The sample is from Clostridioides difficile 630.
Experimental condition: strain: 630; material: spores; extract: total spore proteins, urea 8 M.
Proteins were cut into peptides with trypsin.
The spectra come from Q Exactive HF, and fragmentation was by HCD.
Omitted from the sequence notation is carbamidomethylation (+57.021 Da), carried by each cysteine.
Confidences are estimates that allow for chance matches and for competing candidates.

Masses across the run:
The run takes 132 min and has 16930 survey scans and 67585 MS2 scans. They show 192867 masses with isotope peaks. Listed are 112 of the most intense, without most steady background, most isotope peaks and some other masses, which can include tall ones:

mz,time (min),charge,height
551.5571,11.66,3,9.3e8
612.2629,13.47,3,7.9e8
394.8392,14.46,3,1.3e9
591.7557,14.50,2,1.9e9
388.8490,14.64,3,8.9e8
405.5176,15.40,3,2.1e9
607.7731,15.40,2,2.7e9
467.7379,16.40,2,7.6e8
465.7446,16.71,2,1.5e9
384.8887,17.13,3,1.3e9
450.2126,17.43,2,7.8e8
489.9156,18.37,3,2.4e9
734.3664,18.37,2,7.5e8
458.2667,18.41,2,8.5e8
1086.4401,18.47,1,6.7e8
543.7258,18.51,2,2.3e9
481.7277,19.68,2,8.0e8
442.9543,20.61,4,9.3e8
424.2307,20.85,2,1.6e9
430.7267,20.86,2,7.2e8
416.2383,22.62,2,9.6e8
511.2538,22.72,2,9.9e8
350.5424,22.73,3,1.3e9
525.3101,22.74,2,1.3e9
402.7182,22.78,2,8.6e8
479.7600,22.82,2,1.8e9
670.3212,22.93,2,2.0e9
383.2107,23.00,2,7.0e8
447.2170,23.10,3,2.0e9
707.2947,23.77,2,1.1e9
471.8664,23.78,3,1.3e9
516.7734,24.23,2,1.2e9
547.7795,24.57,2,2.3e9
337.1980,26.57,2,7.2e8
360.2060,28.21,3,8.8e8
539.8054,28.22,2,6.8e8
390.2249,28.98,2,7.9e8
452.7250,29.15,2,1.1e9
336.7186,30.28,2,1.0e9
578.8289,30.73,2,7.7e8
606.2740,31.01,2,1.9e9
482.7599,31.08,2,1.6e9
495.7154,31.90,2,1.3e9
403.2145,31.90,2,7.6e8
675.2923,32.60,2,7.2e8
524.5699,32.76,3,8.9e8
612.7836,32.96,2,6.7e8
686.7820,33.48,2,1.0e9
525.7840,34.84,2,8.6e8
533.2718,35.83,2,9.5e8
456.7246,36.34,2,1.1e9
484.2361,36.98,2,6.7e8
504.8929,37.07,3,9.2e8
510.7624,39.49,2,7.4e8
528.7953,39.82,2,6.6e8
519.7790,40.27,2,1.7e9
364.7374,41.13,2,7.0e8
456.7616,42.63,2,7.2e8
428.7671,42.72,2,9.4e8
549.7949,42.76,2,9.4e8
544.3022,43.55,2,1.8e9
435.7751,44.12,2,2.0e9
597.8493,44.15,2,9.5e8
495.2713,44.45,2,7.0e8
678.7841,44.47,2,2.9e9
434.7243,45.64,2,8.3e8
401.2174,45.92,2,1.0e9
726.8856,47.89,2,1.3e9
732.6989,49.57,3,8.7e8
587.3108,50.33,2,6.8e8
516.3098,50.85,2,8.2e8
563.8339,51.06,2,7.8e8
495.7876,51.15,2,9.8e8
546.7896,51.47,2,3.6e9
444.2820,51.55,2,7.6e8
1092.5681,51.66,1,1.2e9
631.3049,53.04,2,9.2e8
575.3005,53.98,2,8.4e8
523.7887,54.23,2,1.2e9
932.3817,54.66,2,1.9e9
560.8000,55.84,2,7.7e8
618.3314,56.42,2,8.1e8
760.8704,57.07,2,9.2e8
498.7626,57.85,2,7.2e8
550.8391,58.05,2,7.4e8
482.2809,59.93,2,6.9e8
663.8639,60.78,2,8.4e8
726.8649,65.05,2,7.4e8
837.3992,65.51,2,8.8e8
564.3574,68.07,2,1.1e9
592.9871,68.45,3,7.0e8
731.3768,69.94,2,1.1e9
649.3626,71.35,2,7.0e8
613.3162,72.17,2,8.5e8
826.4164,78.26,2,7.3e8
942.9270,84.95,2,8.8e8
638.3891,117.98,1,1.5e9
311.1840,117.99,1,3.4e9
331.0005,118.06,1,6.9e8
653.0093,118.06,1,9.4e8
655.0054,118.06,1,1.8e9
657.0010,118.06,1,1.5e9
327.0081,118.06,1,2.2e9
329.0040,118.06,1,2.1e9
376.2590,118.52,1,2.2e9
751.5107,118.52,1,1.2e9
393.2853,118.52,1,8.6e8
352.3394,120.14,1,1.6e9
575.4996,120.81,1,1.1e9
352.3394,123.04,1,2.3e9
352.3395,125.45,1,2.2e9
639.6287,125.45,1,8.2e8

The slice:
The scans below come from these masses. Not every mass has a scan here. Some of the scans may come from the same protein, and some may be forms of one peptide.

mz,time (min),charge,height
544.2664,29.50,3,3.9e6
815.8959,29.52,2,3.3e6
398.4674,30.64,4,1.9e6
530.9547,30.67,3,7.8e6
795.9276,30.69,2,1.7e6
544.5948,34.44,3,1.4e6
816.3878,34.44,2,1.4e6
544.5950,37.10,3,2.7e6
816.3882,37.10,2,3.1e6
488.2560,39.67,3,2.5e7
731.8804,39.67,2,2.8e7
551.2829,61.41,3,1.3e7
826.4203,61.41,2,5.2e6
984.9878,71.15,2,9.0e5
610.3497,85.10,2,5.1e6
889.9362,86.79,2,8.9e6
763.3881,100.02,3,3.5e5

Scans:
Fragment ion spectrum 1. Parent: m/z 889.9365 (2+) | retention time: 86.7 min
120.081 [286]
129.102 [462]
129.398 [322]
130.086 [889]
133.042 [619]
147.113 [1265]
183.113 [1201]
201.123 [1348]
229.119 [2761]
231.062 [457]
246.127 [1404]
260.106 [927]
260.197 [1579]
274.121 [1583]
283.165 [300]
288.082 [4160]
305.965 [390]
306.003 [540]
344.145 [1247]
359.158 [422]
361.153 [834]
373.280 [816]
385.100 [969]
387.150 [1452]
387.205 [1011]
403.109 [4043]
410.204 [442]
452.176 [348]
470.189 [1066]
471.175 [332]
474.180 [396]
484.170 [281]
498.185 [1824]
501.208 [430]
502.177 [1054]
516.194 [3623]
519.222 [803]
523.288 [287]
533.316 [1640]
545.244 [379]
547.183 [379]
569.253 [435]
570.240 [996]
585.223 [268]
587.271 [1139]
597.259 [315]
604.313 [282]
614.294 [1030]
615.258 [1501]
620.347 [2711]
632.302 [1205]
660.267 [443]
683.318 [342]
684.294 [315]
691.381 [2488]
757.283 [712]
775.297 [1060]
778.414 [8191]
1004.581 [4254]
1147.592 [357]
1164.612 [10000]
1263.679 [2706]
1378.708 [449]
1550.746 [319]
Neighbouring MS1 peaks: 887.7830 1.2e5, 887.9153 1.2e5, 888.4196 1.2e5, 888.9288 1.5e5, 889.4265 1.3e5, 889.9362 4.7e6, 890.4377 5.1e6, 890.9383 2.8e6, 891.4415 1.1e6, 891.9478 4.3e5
Rank 1: LDDGDVCILSASCILK
How sure: confident, 99%
Explained peaks: 1164.612 = y10 | 778.414 = y7 | 1004.581 = y9 | 288.082 = internal DDG | 403.109 = internal DDGD | 516.194 = b5 | 229.119 = b2 | 620.347 = y5 | 1263.679 = y11 | 691.381 = y6 | 498.185 = b5-18 | 533.316 = y4 | 274.121 = internal CI | 260.197 = y2 | 615.258 = b6 | 387.150 = internal DGDV | 246.127 = internal CI-28 | 201.123 = a2 | 147.113 = y1 | 344.145 = b3 | 587.271 = a6 | 775.297 = b7 | 387.205 = internal CIL | 260.106 = internal VC | 130.086 = y1-17 | 361.153 = internal SCI | 373.280 = y3 | 757.283 = b7-18 | 133.042 = C(cam) immonium | 129.102 = y1-18 | 231.062 = internal DD | 1378.708 = y12 | 1147.592 = y10-17 | 1550.746 = y14 | 597.259 = b6-18

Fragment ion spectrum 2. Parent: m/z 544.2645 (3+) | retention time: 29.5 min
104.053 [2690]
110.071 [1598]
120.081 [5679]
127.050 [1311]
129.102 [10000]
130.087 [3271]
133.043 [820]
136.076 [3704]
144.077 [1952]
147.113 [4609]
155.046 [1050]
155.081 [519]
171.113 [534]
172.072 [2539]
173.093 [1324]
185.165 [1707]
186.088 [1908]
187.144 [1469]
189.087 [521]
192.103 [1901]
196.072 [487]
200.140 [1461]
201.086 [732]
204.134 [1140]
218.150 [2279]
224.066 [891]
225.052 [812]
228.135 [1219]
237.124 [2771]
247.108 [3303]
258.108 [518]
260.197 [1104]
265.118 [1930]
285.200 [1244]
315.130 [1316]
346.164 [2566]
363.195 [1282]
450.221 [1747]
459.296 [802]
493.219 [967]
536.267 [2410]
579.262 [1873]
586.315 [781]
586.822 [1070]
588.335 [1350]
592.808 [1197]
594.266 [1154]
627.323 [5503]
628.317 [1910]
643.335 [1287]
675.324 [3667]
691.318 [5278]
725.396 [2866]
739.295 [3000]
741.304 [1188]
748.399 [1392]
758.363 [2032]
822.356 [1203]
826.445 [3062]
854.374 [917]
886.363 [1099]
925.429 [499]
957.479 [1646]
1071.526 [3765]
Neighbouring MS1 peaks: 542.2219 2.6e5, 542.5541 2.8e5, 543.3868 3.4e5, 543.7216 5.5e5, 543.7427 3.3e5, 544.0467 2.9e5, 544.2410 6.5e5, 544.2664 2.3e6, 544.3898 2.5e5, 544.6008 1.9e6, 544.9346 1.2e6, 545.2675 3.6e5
Rank 1: NGSSTINMTHEQIAK
How sure: confident, 99%
Explained peaks: 129.102 = y1-18 | 147.113 = y1 | 1071.526 = y9 | 130.087 = y1-17 | 826.445 = y7 | 725.396 = y6 | 104.053 = M immonium | 172.072 = b2 | 536.267 = y9(2+) | 218.150 = y2 | 144.077 = a2 | 957.479 = y8 | 110.071 = H immonium | 200.140 = y2-18 | 588.335 = y5 | 643.335 = y11(2+) | 363.195 = y6(2+) | 592.808 = y10(2+) | 155.046 = b2-17 | 459.296 = y4

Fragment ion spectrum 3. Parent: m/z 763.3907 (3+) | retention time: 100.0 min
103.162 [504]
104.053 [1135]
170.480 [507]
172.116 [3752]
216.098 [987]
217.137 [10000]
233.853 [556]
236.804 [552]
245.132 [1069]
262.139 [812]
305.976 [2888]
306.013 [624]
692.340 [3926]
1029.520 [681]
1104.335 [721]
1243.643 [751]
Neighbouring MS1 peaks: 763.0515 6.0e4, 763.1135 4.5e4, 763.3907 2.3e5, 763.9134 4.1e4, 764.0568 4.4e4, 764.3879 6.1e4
Rank 1: MISQNEIDILTHSLPFWDK with an M+1 precursor
How sure: probable, 85%
Explained peaks: 217.137 = a2 | 692.340 = y5 | 104.053 = M immonium | 245.132 = b2 | 216.098 = y3-17(2+) | 262.139 = y2 | 1243.643 = y10 | 1029.520 = y8

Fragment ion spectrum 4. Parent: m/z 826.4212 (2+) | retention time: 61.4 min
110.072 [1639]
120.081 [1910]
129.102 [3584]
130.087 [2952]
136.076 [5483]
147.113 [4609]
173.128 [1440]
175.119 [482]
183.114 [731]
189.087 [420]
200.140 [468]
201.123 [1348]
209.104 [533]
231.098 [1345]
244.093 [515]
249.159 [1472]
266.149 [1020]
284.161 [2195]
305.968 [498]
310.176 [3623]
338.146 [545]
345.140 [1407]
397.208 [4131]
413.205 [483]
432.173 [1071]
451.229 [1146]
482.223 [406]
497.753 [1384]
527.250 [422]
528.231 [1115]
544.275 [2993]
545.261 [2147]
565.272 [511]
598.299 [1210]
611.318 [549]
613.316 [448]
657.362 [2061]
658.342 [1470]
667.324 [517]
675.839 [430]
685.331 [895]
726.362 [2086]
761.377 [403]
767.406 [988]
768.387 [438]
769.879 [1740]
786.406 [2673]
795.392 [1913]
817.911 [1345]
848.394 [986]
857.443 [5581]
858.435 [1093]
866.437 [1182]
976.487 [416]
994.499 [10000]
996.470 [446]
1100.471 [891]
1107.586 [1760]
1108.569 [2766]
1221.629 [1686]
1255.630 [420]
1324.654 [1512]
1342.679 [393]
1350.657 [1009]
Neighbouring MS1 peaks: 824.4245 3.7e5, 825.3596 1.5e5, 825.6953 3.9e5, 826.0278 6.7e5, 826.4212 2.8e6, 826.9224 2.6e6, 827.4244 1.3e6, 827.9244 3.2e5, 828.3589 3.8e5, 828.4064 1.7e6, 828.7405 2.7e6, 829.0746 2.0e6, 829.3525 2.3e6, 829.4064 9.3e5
Rank 1: LSTENIHAELFSYK
How sure: confident, 99%
Explained peaks: 994.499 = y8 | 857.443 = y7 | 136.076 = Y immonium | 147.113 = y1 | 397.208 = y3 | 310.176 = y2 | 129.102 = y1-18 | 544.275 = y4 | 130.087 = y1-17 | 1108.569 = b10 | 786.406 = y6 | 284.161 = b3-18 | 545.261 = b5 | 726.362 = y12(2+) | 657.362 = y5 | 120.081 = F immonium | 1107.586 = y9 | 769.879 = y13(2+) | 1221.629 = y10 | 110.072 = H immonium | 1324.654 = b12-18 | 658.342 = b6 | 173.128 = a2 | 345.140 = internal TEN | 497.753 = y8(2+) | 201.123 = b2 | 231.098 = internal TE | 817.911 = prec-17(2+) | 866.437 = b8 | 451.229 = internal IHAE | 528.231 = b5-17 | 432.173 = internal STEN | 183.114 = b2-18 | 611.318 = y10(2+) | 338.146 = internal HAE | 209.104 = internal HA | 667.324 = y11-17(2+) | 244.093 = internal EN | 413.205 = b4-18 | 768.387 = y6-18 | 675.839 = y11(2+) | 527.250 = b5-18 | 189.087 = internal ST | 1255.630 = b11 | 976.487 = y8-18

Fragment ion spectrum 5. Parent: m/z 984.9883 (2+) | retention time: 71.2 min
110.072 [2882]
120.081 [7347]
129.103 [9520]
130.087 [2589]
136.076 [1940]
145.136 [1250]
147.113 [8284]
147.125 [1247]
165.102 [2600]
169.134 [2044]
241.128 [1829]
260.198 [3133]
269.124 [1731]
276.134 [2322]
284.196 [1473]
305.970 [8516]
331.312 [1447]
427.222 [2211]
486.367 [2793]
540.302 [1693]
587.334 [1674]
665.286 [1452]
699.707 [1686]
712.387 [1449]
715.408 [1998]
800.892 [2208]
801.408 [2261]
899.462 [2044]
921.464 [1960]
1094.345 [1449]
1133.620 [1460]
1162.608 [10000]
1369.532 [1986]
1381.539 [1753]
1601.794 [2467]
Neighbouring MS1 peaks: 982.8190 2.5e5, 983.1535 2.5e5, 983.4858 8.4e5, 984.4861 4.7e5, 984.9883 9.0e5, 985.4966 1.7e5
Rank 1: GNPVHCGDSDCIGILIIK with an M+1 precursor
How sure: probable, 90%
Explained peaks: 129.103 = y1-18 | 147.113 = y1 | 260.198 = y2 | 110.072 = H immonium | 486.367 = y4 | 130.087 = y1-17 | 800.892 = y14(2+) | 1369.532 = b13 | 241.128 = a3 | 269.124 = b3 | 284.196 = internal IGI | 665.286 = b6

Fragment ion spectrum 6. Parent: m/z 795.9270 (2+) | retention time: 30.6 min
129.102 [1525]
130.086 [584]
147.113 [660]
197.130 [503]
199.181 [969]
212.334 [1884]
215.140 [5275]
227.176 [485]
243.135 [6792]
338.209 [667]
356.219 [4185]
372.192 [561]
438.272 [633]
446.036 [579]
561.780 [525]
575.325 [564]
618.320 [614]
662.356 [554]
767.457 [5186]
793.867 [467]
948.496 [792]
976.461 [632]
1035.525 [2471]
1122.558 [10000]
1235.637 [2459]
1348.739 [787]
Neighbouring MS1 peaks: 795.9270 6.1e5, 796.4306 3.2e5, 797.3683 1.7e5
Rank 1: ELLISSANTSHYKK
How sure: confident, 99%
Explained peaks: 1122.558 = y10 | 243.135 = b2 | 215.140 = a2 | 356.219 = b3 | 1035.525 = y9 | 1235.637 = y11 | 129.102 = y1-18 | 199.181 = internal LL-28 | 948.496 = y8 | 1348.739 = y12 | 338.209 = b3-18 | 147.113 = y1 | 438.272 = y3 | 618.320 = y11(2+) | 130.086 = y1-17 | 575.325 = y4 | 662.356 = y5 | 561.780 = y10(2+) | 227.176 = internal LL

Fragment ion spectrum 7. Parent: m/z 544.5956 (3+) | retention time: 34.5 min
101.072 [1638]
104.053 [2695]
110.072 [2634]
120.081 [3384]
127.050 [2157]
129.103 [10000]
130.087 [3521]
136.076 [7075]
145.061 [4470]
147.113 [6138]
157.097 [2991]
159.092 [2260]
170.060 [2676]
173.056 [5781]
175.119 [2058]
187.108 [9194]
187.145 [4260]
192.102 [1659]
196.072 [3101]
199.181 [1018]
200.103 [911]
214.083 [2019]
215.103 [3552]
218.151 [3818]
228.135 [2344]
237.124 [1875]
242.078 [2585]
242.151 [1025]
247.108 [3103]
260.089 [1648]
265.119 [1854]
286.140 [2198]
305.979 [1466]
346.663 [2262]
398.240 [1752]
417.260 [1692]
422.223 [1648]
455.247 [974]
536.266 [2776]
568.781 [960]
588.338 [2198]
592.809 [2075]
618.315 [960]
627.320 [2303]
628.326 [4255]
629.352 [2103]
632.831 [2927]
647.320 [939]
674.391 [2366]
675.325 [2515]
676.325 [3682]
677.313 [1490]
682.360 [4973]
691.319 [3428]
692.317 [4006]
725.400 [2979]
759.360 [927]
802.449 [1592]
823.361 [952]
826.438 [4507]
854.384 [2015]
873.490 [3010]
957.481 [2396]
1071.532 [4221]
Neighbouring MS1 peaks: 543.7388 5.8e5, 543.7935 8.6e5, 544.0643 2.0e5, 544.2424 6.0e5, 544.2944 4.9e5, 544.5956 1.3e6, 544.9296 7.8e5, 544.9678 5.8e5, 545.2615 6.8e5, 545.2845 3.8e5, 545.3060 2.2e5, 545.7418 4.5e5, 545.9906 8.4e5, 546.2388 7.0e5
Relative to scan 2, the neutral mass is about 0.99 Da heavier. Recurring here: that scan's y2, y5, y6, y7, y8, y9, y9(2+) and y10(2+).
Rank 1: N(+0.98)GSSTINMTHEQIAK
How sure: probable, 90%
Explained peaks: 129.103 = y1-18 | 147.113 = y1 | 173.056 = b2 | 826.438 = y7 | 145.061 = a2 | 1071.532 = y9 | 218.151 = y2 | 130.087 = y1-17 | 725.400 = y6 | 536.266 = y9(2+) | 104.053 = M immonium | 110.072 = H immonium | 242.078 = b3-18 | 957.481 = y8 | 588.338 = y5 | 592.809 = y10(2+) | 260.089 = b3 | 101.072 = Q immonium

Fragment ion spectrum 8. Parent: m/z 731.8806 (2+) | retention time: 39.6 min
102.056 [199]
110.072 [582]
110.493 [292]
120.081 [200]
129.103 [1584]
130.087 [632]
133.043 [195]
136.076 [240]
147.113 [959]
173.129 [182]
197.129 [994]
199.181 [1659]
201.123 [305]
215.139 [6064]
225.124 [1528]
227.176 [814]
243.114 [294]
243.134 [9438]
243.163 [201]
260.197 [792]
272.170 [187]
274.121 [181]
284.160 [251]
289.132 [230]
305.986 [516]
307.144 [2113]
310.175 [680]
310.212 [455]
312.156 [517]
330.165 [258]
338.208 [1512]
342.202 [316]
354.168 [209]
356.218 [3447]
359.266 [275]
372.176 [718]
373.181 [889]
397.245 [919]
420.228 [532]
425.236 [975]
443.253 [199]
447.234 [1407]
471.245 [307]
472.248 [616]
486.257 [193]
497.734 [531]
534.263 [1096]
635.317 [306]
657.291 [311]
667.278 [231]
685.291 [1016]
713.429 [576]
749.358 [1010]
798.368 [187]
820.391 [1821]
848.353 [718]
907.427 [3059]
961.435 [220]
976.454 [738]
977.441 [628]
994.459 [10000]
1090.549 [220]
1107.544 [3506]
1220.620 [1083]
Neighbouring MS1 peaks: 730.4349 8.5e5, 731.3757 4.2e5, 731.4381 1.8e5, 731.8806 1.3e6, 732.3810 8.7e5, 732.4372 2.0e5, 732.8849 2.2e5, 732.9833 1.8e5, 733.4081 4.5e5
Relative to scan 6, the neutral mass is about 128.09 Da lighter. Shared peaks include scan 6's b2, b3 and y1. Shifted by that mass: scan 6's y3 to 310.175 (y2 here), y4 to 447.234 (y3 here), y5 to 534.263 (y4 here), y8 to 820.391 (y7 here), y9 to 907.427 (y8 here).
Rank 1: ELLISSANTSHYK
How sure: confident, 99%
Explained peaks: 994.459 = y9 | 243.134 = b2 | 215.139 = a2 | 1107.544 = y10 | 356.218 = b3 | 907.427 = y8 | 820.391 = y7 | 199.181 = internal LL-28 | 129.103 = y1-18 | 225.124 = b2-18 | 338.208 = b3-18 | 447.234 = y3 | 534.263 = y4 | 1220.620 = y11 | 749.358 = y6 | 147.113 = y1 | 227.176 = internal LL | 976.454 = y9-18 | 310.175 = y2 | 130.087 = y1-17 | 977.441 = y9-17 | 110.072 = H immonium | 497.734 = y9(2+) | 635.317 = y5 | 201.123 = internal IS | 136.076 = Y immonium | 102.056 = a1 | 173.129 = internal IS-28

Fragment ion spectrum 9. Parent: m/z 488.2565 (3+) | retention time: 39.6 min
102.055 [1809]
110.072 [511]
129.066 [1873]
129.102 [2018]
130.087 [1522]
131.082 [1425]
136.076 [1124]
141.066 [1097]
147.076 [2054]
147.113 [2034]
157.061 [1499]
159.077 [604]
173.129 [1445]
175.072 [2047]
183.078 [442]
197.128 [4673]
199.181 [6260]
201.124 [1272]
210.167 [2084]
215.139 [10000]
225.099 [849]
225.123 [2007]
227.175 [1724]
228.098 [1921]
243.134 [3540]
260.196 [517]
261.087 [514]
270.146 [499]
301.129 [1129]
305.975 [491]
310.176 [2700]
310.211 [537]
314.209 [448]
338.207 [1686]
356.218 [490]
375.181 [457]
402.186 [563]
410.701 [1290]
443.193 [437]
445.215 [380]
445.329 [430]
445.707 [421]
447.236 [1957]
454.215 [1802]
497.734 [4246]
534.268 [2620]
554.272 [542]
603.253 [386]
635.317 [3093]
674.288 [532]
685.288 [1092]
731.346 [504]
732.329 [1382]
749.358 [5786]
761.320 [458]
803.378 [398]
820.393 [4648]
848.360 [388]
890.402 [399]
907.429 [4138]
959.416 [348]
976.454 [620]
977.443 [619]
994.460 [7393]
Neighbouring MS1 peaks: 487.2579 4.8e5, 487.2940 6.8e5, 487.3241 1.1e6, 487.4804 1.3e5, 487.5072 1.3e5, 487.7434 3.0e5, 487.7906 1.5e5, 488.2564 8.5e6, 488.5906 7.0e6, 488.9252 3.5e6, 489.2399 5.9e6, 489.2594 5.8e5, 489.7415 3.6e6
Same neutral mass as scan 8, in a different charge state and at about the same time. Shared peaks include that scan's y3, y4, y5, y6, y7, y8, y9 and y9(2+).
Rank 1: ELLISSANTSHYK
How sure: confident, 99%
Explained peaks: 215.139 = a2 | 994.460 = y9 | 199.181 = internal LL-28 | 749.358 = y6 | 820.393 = y7 | 497.734 = y9(2+) | 907.429 = y8 | 243.134 = b2 | 635.317 = y5 | 310.176 = y2 | 534.268 = y4 | 147.076 = y2-17(2+) | 175.072 = internal SS | 147.113 = y1 | 129.102 = y1-18 | 225.123 = b2-18 | 447.236 = y3 | 102.055 = a1 | 454.215 = y8(2+) | 227.175 = internal LL | 338.207 = b3-18 | 130.087 = y1-17 | 157.061 = internal SS-18 | 173.129 = internal IS-28 | 131.082 = internal SA-28 | 732.329 = y6-17 | 410.701 = y7(2+) | 201.124 = internal IS | 301.129 = internal HY | 136.076 = Y immonium | 141.066 = internal SA-18 | 225.099 = internal SH | 976.454 = y9-18 | 159.077 = internal SA | 402.186 = y7-17(2+) | 554.272 = y10(2+) | 110.072 = H immonium | 731.346 = y6-18 | 356.218 = b3 | 375.181 = y6(2+) | 314.209 = internal LIS | 445.707 = y8-17(2+) | 890.402 = y8-17 | 445.215 = y8-18(2+)

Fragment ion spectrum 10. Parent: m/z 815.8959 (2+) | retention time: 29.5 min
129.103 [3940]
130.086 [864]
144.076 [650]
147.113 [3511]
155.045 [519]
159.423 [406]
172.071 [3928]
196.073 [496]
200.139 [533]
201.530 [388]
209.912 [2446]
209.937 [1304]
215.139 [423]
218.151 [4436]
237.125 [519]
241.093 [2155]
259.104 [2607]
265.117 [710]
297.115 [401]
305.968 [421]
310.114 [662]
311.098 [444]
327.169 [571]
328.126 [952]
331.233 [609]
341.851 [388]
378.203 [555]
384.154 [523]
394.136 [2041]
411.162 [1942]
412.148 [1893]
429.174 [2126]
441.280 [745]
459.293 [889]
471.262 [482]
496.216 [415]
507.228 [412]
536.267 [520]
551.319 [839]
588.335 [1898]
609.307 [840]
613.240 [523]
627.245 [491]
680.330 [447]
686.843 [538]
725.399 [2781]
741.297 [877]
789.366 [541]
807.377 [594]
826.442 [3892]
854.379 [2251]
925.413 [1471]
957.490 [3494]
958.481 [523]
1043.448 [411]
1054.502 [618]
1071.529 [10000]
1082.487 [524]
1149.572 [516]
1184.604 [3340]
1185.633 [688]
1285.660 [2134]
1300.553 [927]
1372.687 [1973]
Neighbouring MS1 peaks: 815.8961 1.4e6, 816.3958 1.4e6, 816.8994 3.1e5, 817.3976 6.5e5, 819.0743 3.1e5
The same neutral mass as scan 2, at another charge and at about the same time. The peaks in common include that scan's y2, y4, y5, y6, y7, y8, y9 and y9(2+).
Rank 1: NGSSTINMTHEQIAK
How sure: confident, 99%
Explained peaks: 1071.529 = y9 | 218.151 = y2 | 129.103 = y1-18 | 172.071 = b2 | 826.442 = y7 | 147.113 = y1 | 957.490 = y8 | 1184.604 = y10 | 725.399 = y6 | 259.104 = b3 | 241.093 = b3-18 | 1285.660 = y11 | 429.174 = b5-18 | 1372.687 = y12 | 588.335 = y5 | 328.126 = b4-18 | 1300.553 = b12 | 459.293 = y4 | 130.086 = y1-17 | 441.280 = y4-18 | 144.076 = a2 | 1054.502 = y9-17 | 331.233 = y3 | 807.377 = prec-17(2+) | 686.843 = y12(2+) | 200.139 = y2-18 | 536.267 = y9(2+) | 155.045 = b2-17 | 215.139 = internal TI | 496.216 = internal THEQ | 1043.448 = b10

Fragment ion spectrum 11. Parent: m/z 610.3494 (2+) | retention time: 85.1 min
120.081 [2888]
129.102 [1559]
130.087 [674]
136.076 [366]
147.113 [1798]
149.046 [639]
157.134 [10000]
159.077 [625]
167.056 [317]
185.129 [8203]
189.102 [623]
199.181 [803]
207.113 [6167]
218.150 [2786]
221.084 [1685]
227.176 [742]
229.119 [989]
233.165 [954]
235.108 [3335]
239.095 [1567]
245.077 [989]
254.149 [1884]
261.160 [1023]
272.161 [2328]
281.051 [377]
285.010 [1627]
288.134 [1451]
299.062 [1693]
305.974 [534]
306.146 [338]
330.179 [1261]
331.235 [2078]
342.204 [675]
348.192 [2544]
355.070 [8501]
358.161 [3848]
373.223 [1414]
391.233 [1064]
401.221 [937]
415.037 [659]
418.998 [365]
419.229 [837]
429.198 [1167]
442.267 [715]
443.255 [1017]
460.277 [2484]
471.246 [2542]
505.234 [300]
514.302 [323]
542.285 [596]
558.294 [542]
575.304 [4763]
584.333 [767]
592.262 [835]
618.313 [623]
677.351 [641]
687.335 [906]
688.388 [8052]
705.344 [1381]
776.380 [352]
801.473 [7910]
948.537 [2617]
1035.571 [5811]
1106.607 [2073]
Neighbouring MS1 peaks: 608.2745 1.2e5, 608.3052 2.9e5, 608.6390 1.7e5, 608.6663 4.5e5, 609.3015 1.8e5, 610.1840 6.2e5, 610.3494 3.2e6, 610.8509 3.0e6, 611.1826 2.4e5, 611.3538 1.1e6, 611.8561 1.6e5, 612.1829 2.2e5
Rank 1: LASFLIDEIAK
How sure: confident, 99%
Explained peaks: 157.134 = a2 | 185.129 = b2 | 688.388 = y6 | 801.473 = y7 | 207.113 = internal SF-28 | 1035.571 = y9 | 575.304 = y5 | 358.161 = internal IDE | 235.108 = internal SF | 120.081 = F immonium | 218.150 = y2 | 948.537 = y8 | 348.192 = internal SFL | 471.246 = internal LIDE | 460.277 = y4 | 272.161 = b3 | 331.235 = y3 | 1106.607 = y10 | 254.149 = b3-18 | 147.113 = y1 | 129.102 = y1-18 | 288.134 = internal ASF-18 | 330.179 = internal SFL-18 | 429.198 = internal DEIA | 391.233 = a4 | 261.160 = internal FL | 443.255 = y4-17 | 229.119 = internal ID | 245.077 = internal DE | 233.165 = internal FL-28 | 401.221 = b4-18 | 419.229 = b4 | 199.181 = internal LI-28 | 227.176 = internal LI | 442.267 = y4-18 | 342.204 = internal LID | 130.087 = y1-17 | 159.077 = internal AS | 306.146 = internal ASF | 514.302 = b5-18

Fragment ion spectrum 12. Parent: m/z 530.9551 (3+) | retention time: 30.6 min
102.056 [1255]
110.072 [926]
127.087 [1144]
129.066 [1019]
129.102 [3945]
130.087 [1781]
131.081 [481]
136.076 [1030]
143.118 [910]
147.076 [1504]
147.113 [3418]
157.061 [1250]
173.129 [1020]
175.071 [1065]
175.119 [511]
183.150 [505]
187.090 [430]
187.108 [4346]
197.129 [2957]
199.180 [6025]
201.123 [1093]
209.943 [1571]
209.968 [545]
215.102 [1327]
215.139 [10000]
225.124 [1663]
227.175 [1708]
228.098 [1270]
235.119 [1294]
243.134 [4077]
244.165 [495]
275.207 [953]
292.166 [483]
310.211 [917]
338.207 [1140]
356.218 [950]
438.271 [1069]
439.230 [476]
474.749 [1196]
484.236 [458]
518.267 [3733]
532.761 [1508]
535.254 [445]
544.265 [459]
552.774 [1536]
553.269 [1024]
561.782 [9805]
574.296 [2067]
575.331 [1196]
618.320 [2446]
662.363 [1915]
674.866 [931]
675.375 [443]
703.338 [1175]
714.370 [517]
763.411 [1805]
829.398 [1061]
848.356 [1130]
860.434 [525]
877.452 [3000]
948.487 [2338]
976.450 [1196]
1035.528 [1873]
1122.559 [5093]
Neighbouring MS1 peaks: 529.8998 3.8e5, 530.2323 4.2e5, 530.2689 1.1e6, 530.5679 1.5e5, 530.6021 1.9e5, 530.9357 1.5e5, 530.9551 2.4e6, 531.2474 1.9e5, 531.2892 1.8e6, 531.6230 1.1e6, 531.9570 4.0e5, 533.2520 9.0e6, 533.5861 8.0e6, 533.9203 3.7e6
Same neutral mass as scan 6, at another charge and at about the same time. Shared peaks include scan 6's y3, y4, y5, y8, y9, y10, y10(2+) and y11(2+).
Rank 1: ELLISSANTSHYKK
How sure: confident, 99%
Explained peaks: 215.139 = a2 | 561.782 = y10(2+) | 199.180 = internal LL-28 | 1122.559 = y10 | 243.134 = b2 | 129.102 = y1-18 | 518.267 = y9(2+) | 147.113 = y1 | 877.452 = y7 | 618.320 = y11(2+) | 948.487 = y8 | 662.363 = y5 | 1035.528 = y9 | 763.411 = y6 | 130.087 = y1-17 | 227.175 = internal LL | 225.124 = b2-18 | 552.774 = y10-18(2+) | 147.076 = internal SS-28 | 102.056 = a1 | 157.061 = internal SS-18 | 474.749 = y8(2+) | 575.331 = y4 | 338.207 = b3-18 | 201.123 = internal IS | 438.271 = y3 | 175.071 = internal SS | 136.076 = Y immonium | 553.269 = y10-17(2+) | 173.129 = internal IS-28 | 275.207 = y2 | 356.218 = b3 | 674.866 = y12(2+) | 110.072 = H immonium | 860.434 = y7-17 | 714.370 = b13-17(2+) | 292.166 = internal YK | 439.230 = y7(2+)

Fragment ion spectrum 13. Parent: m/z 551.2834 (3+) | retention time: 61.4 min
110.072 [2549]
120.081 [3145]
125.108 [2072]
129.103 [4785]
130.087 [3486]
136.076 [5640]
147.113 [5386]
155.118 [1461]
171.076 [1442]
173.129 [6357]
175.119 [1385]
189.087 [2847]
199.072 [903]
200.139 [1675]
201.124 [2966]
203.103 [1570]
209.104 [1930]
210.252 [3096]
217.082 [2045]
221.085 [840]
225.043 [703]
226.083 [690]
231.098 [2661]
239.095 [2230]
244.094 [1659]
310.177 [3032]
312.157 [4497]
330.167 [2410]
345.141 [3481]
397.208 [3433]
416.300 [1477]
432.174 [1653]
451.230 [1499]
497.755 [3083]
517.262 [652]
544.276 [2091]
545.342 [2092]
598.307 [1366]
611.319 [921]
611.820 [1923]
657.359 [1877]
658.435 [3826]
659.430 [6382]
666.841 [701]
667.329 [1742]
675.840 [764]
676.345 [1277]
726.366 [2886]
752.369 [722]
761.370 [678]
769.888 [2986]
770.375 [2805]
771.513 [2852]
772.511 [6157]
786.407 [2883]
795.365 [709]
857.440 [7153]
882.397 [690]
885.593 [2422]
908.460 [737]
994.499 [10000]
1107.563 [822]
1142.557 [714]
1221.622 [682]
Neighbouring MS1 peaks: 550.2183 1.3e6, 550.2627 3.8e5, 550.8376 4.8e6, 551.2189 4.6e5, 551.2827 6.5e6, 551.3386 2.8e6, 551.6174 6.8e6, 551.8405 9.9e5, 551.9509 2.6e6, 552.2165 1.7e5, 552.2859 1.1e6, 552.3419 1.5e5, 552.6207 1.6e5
Same neutral mass as scan 4, at another charge and at about the same time. The peaks in common include scan 4's y7, y8, y8(2+), y10, y10(2+), y11(2+), y12(2+) and y13(2+).
Rank 1: LSTENIHAELFSYK
How sure: confident, 99%
Explained peaks: 994.499 = y8 | 857.440 = y7 | 173.129 = a2 | 136.076 = Y immonium | 147.113 = y1 | 129.103 = y1-18 | 130.087 = y1-17 | 345.141 = internal TEN | 397.208 = y3 | 120.081 = F immonium | 497.755 = y8(2+) | 310.177 = y2 | 769.888 = y13(2+) | 201.124 = b2 | 726.366 = y12(2+) | 786.407 = y6 | 189.087 = internal ST | 231.098 = internal TE | 110.072 = H immonium | 544.276 = y4 | 209.104 = internal HA | 657.359 = y5 | 667.329 = y11-17(2+) | 244.094 = internal EN | 432.174 = internal STEN | 203.103 = internal TE-28 | 451.230 = internal IHAE | 171.076 = internal ST-18 | 611.319 = y10(2+) | 675.840 = y11(2+) | 666.841 = y11-18(2+) | 226.083 = internal EN-18 | 1221.622 = y10 | 761.370 = y13-17(2+)

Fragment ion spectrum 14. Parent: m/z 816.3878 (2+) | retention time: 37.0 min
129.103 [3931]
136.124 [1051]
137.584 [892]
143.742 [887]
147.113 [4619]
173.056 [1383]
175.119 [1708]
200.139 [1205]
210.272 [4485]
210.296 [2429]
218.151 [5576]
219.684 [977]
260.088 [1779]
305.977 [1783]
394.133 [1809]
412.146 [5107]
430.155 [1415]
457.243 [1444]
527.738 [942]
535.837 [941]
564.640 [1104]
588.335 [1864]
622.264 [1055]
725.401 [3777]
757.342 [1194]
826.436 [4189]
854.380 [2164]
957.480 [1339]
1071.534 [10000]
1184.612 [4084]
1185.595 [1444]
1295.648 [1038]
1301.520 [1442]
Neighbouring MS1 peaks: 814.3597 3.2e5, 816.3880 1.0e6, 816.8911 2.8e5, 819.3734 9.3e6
Same neutral mass as scan 7, at another charge, but 3 min later. Recurring here: scan 7's b3, y1, y2, y5, y6, y7, y8 and y9.
Rank 1: N(+0.98)GSSTINMTHEQIAK
How sure: confident, 98%
Explained peaks: 1071.534 = y9 | 218.151 = y2 | 147.113 = y1 | 826.436 = y7 | 1184.612 = y10 | 129.103 = y1-18 | 725.401 = y6 | 588.335 = y5 | 260.088 = b3 | 1301.520 = b12 | 430.155 = b5-18 | 173.056 = b2 | 957.480 = y8 | 200.139 = y2-18

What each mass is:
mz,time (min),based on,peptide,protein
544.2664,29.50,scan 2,NGSSTINMTHEQIAK,"Transcriptional regulator, Crp family (Q189H6)"
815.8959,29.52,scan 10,NGSSTINMTHEQIAK,"Transcriptional regulator, Crp family (Q189H6)"
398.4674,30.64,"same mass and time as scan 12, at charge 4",ELLISSANTSHYKK,"Transcriptional regulator, Crp family (Q189H6)"
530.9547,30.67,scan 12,ELLISSANTSHYKK,"Transcriptional regulator, Crp family (Q189H6)"
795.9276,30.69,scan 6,ELLISSANTSHYKK,"Transcriptional regulator, Crp family (Q189H6)"
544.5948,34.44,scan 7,N(+0.98)GSSTINMTHEQIAK,"Transcriptional regulator, Crp family (Q189H6)"
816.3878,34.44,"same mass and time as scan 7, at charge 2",N(+0.98)GSSTINMTHEQIAK,"Transcriptional regulator, Crp family (Q189H6)"
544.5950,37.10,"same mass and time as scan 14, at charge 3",N(+0.98)GSSTINMTHEQIAK,"Transcriptional regulator, Crp family (Q189H6)"
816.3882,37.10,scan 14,N(+0.98)GSSTINMTHEQIAK,"Transcriptional regulator, Crp family (Q189H6)"
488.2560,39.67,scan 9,ELLISSANTSHYK,"Transcriptional regulator, Crp family (Q189H6)"
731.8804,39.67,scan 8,ELLISSANTSHYK,"Transcriptional regulator, Crp family (Q189H6)"
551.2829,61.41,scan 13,LSTENIHAELFSYK,"Transcriptional regulator, Crp family (Q189H6)"
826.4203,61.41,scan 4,LSTENIHAELFSYK,"Transcriptional regulator, Crp family (Q189H6)"
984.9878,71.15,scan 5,GNPVHCGDSDCIGILIIK with an M+1 precursor,"Transcriptional regulator, Crp family (Q189H6)"
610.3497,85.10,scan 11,LASFLIDEIAK,"Transcriptional regulator, Crp family (Q189H6)"
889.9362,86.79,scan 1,LDDGDVCILSASCILK,"Transcriptional regulator, Crp family (Q189H6)"
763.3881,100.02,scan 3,MISQNEIDILTHSLPFWDK with an M+1 precursor,"Transcriptional regulator, Crp family (Q189H6)"

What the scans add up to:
- Scans 1, 2, 3, 4, 5, 6, 7, 8, 9, 10, 11, 12, 13 and 14: 8 peptides of Transcriptional regulator, Crp family (CD630_06290, Q189H6). These scans cover residues 1-19, 26-57, 78-93, 120-133 and 158-183 of its 225 residues.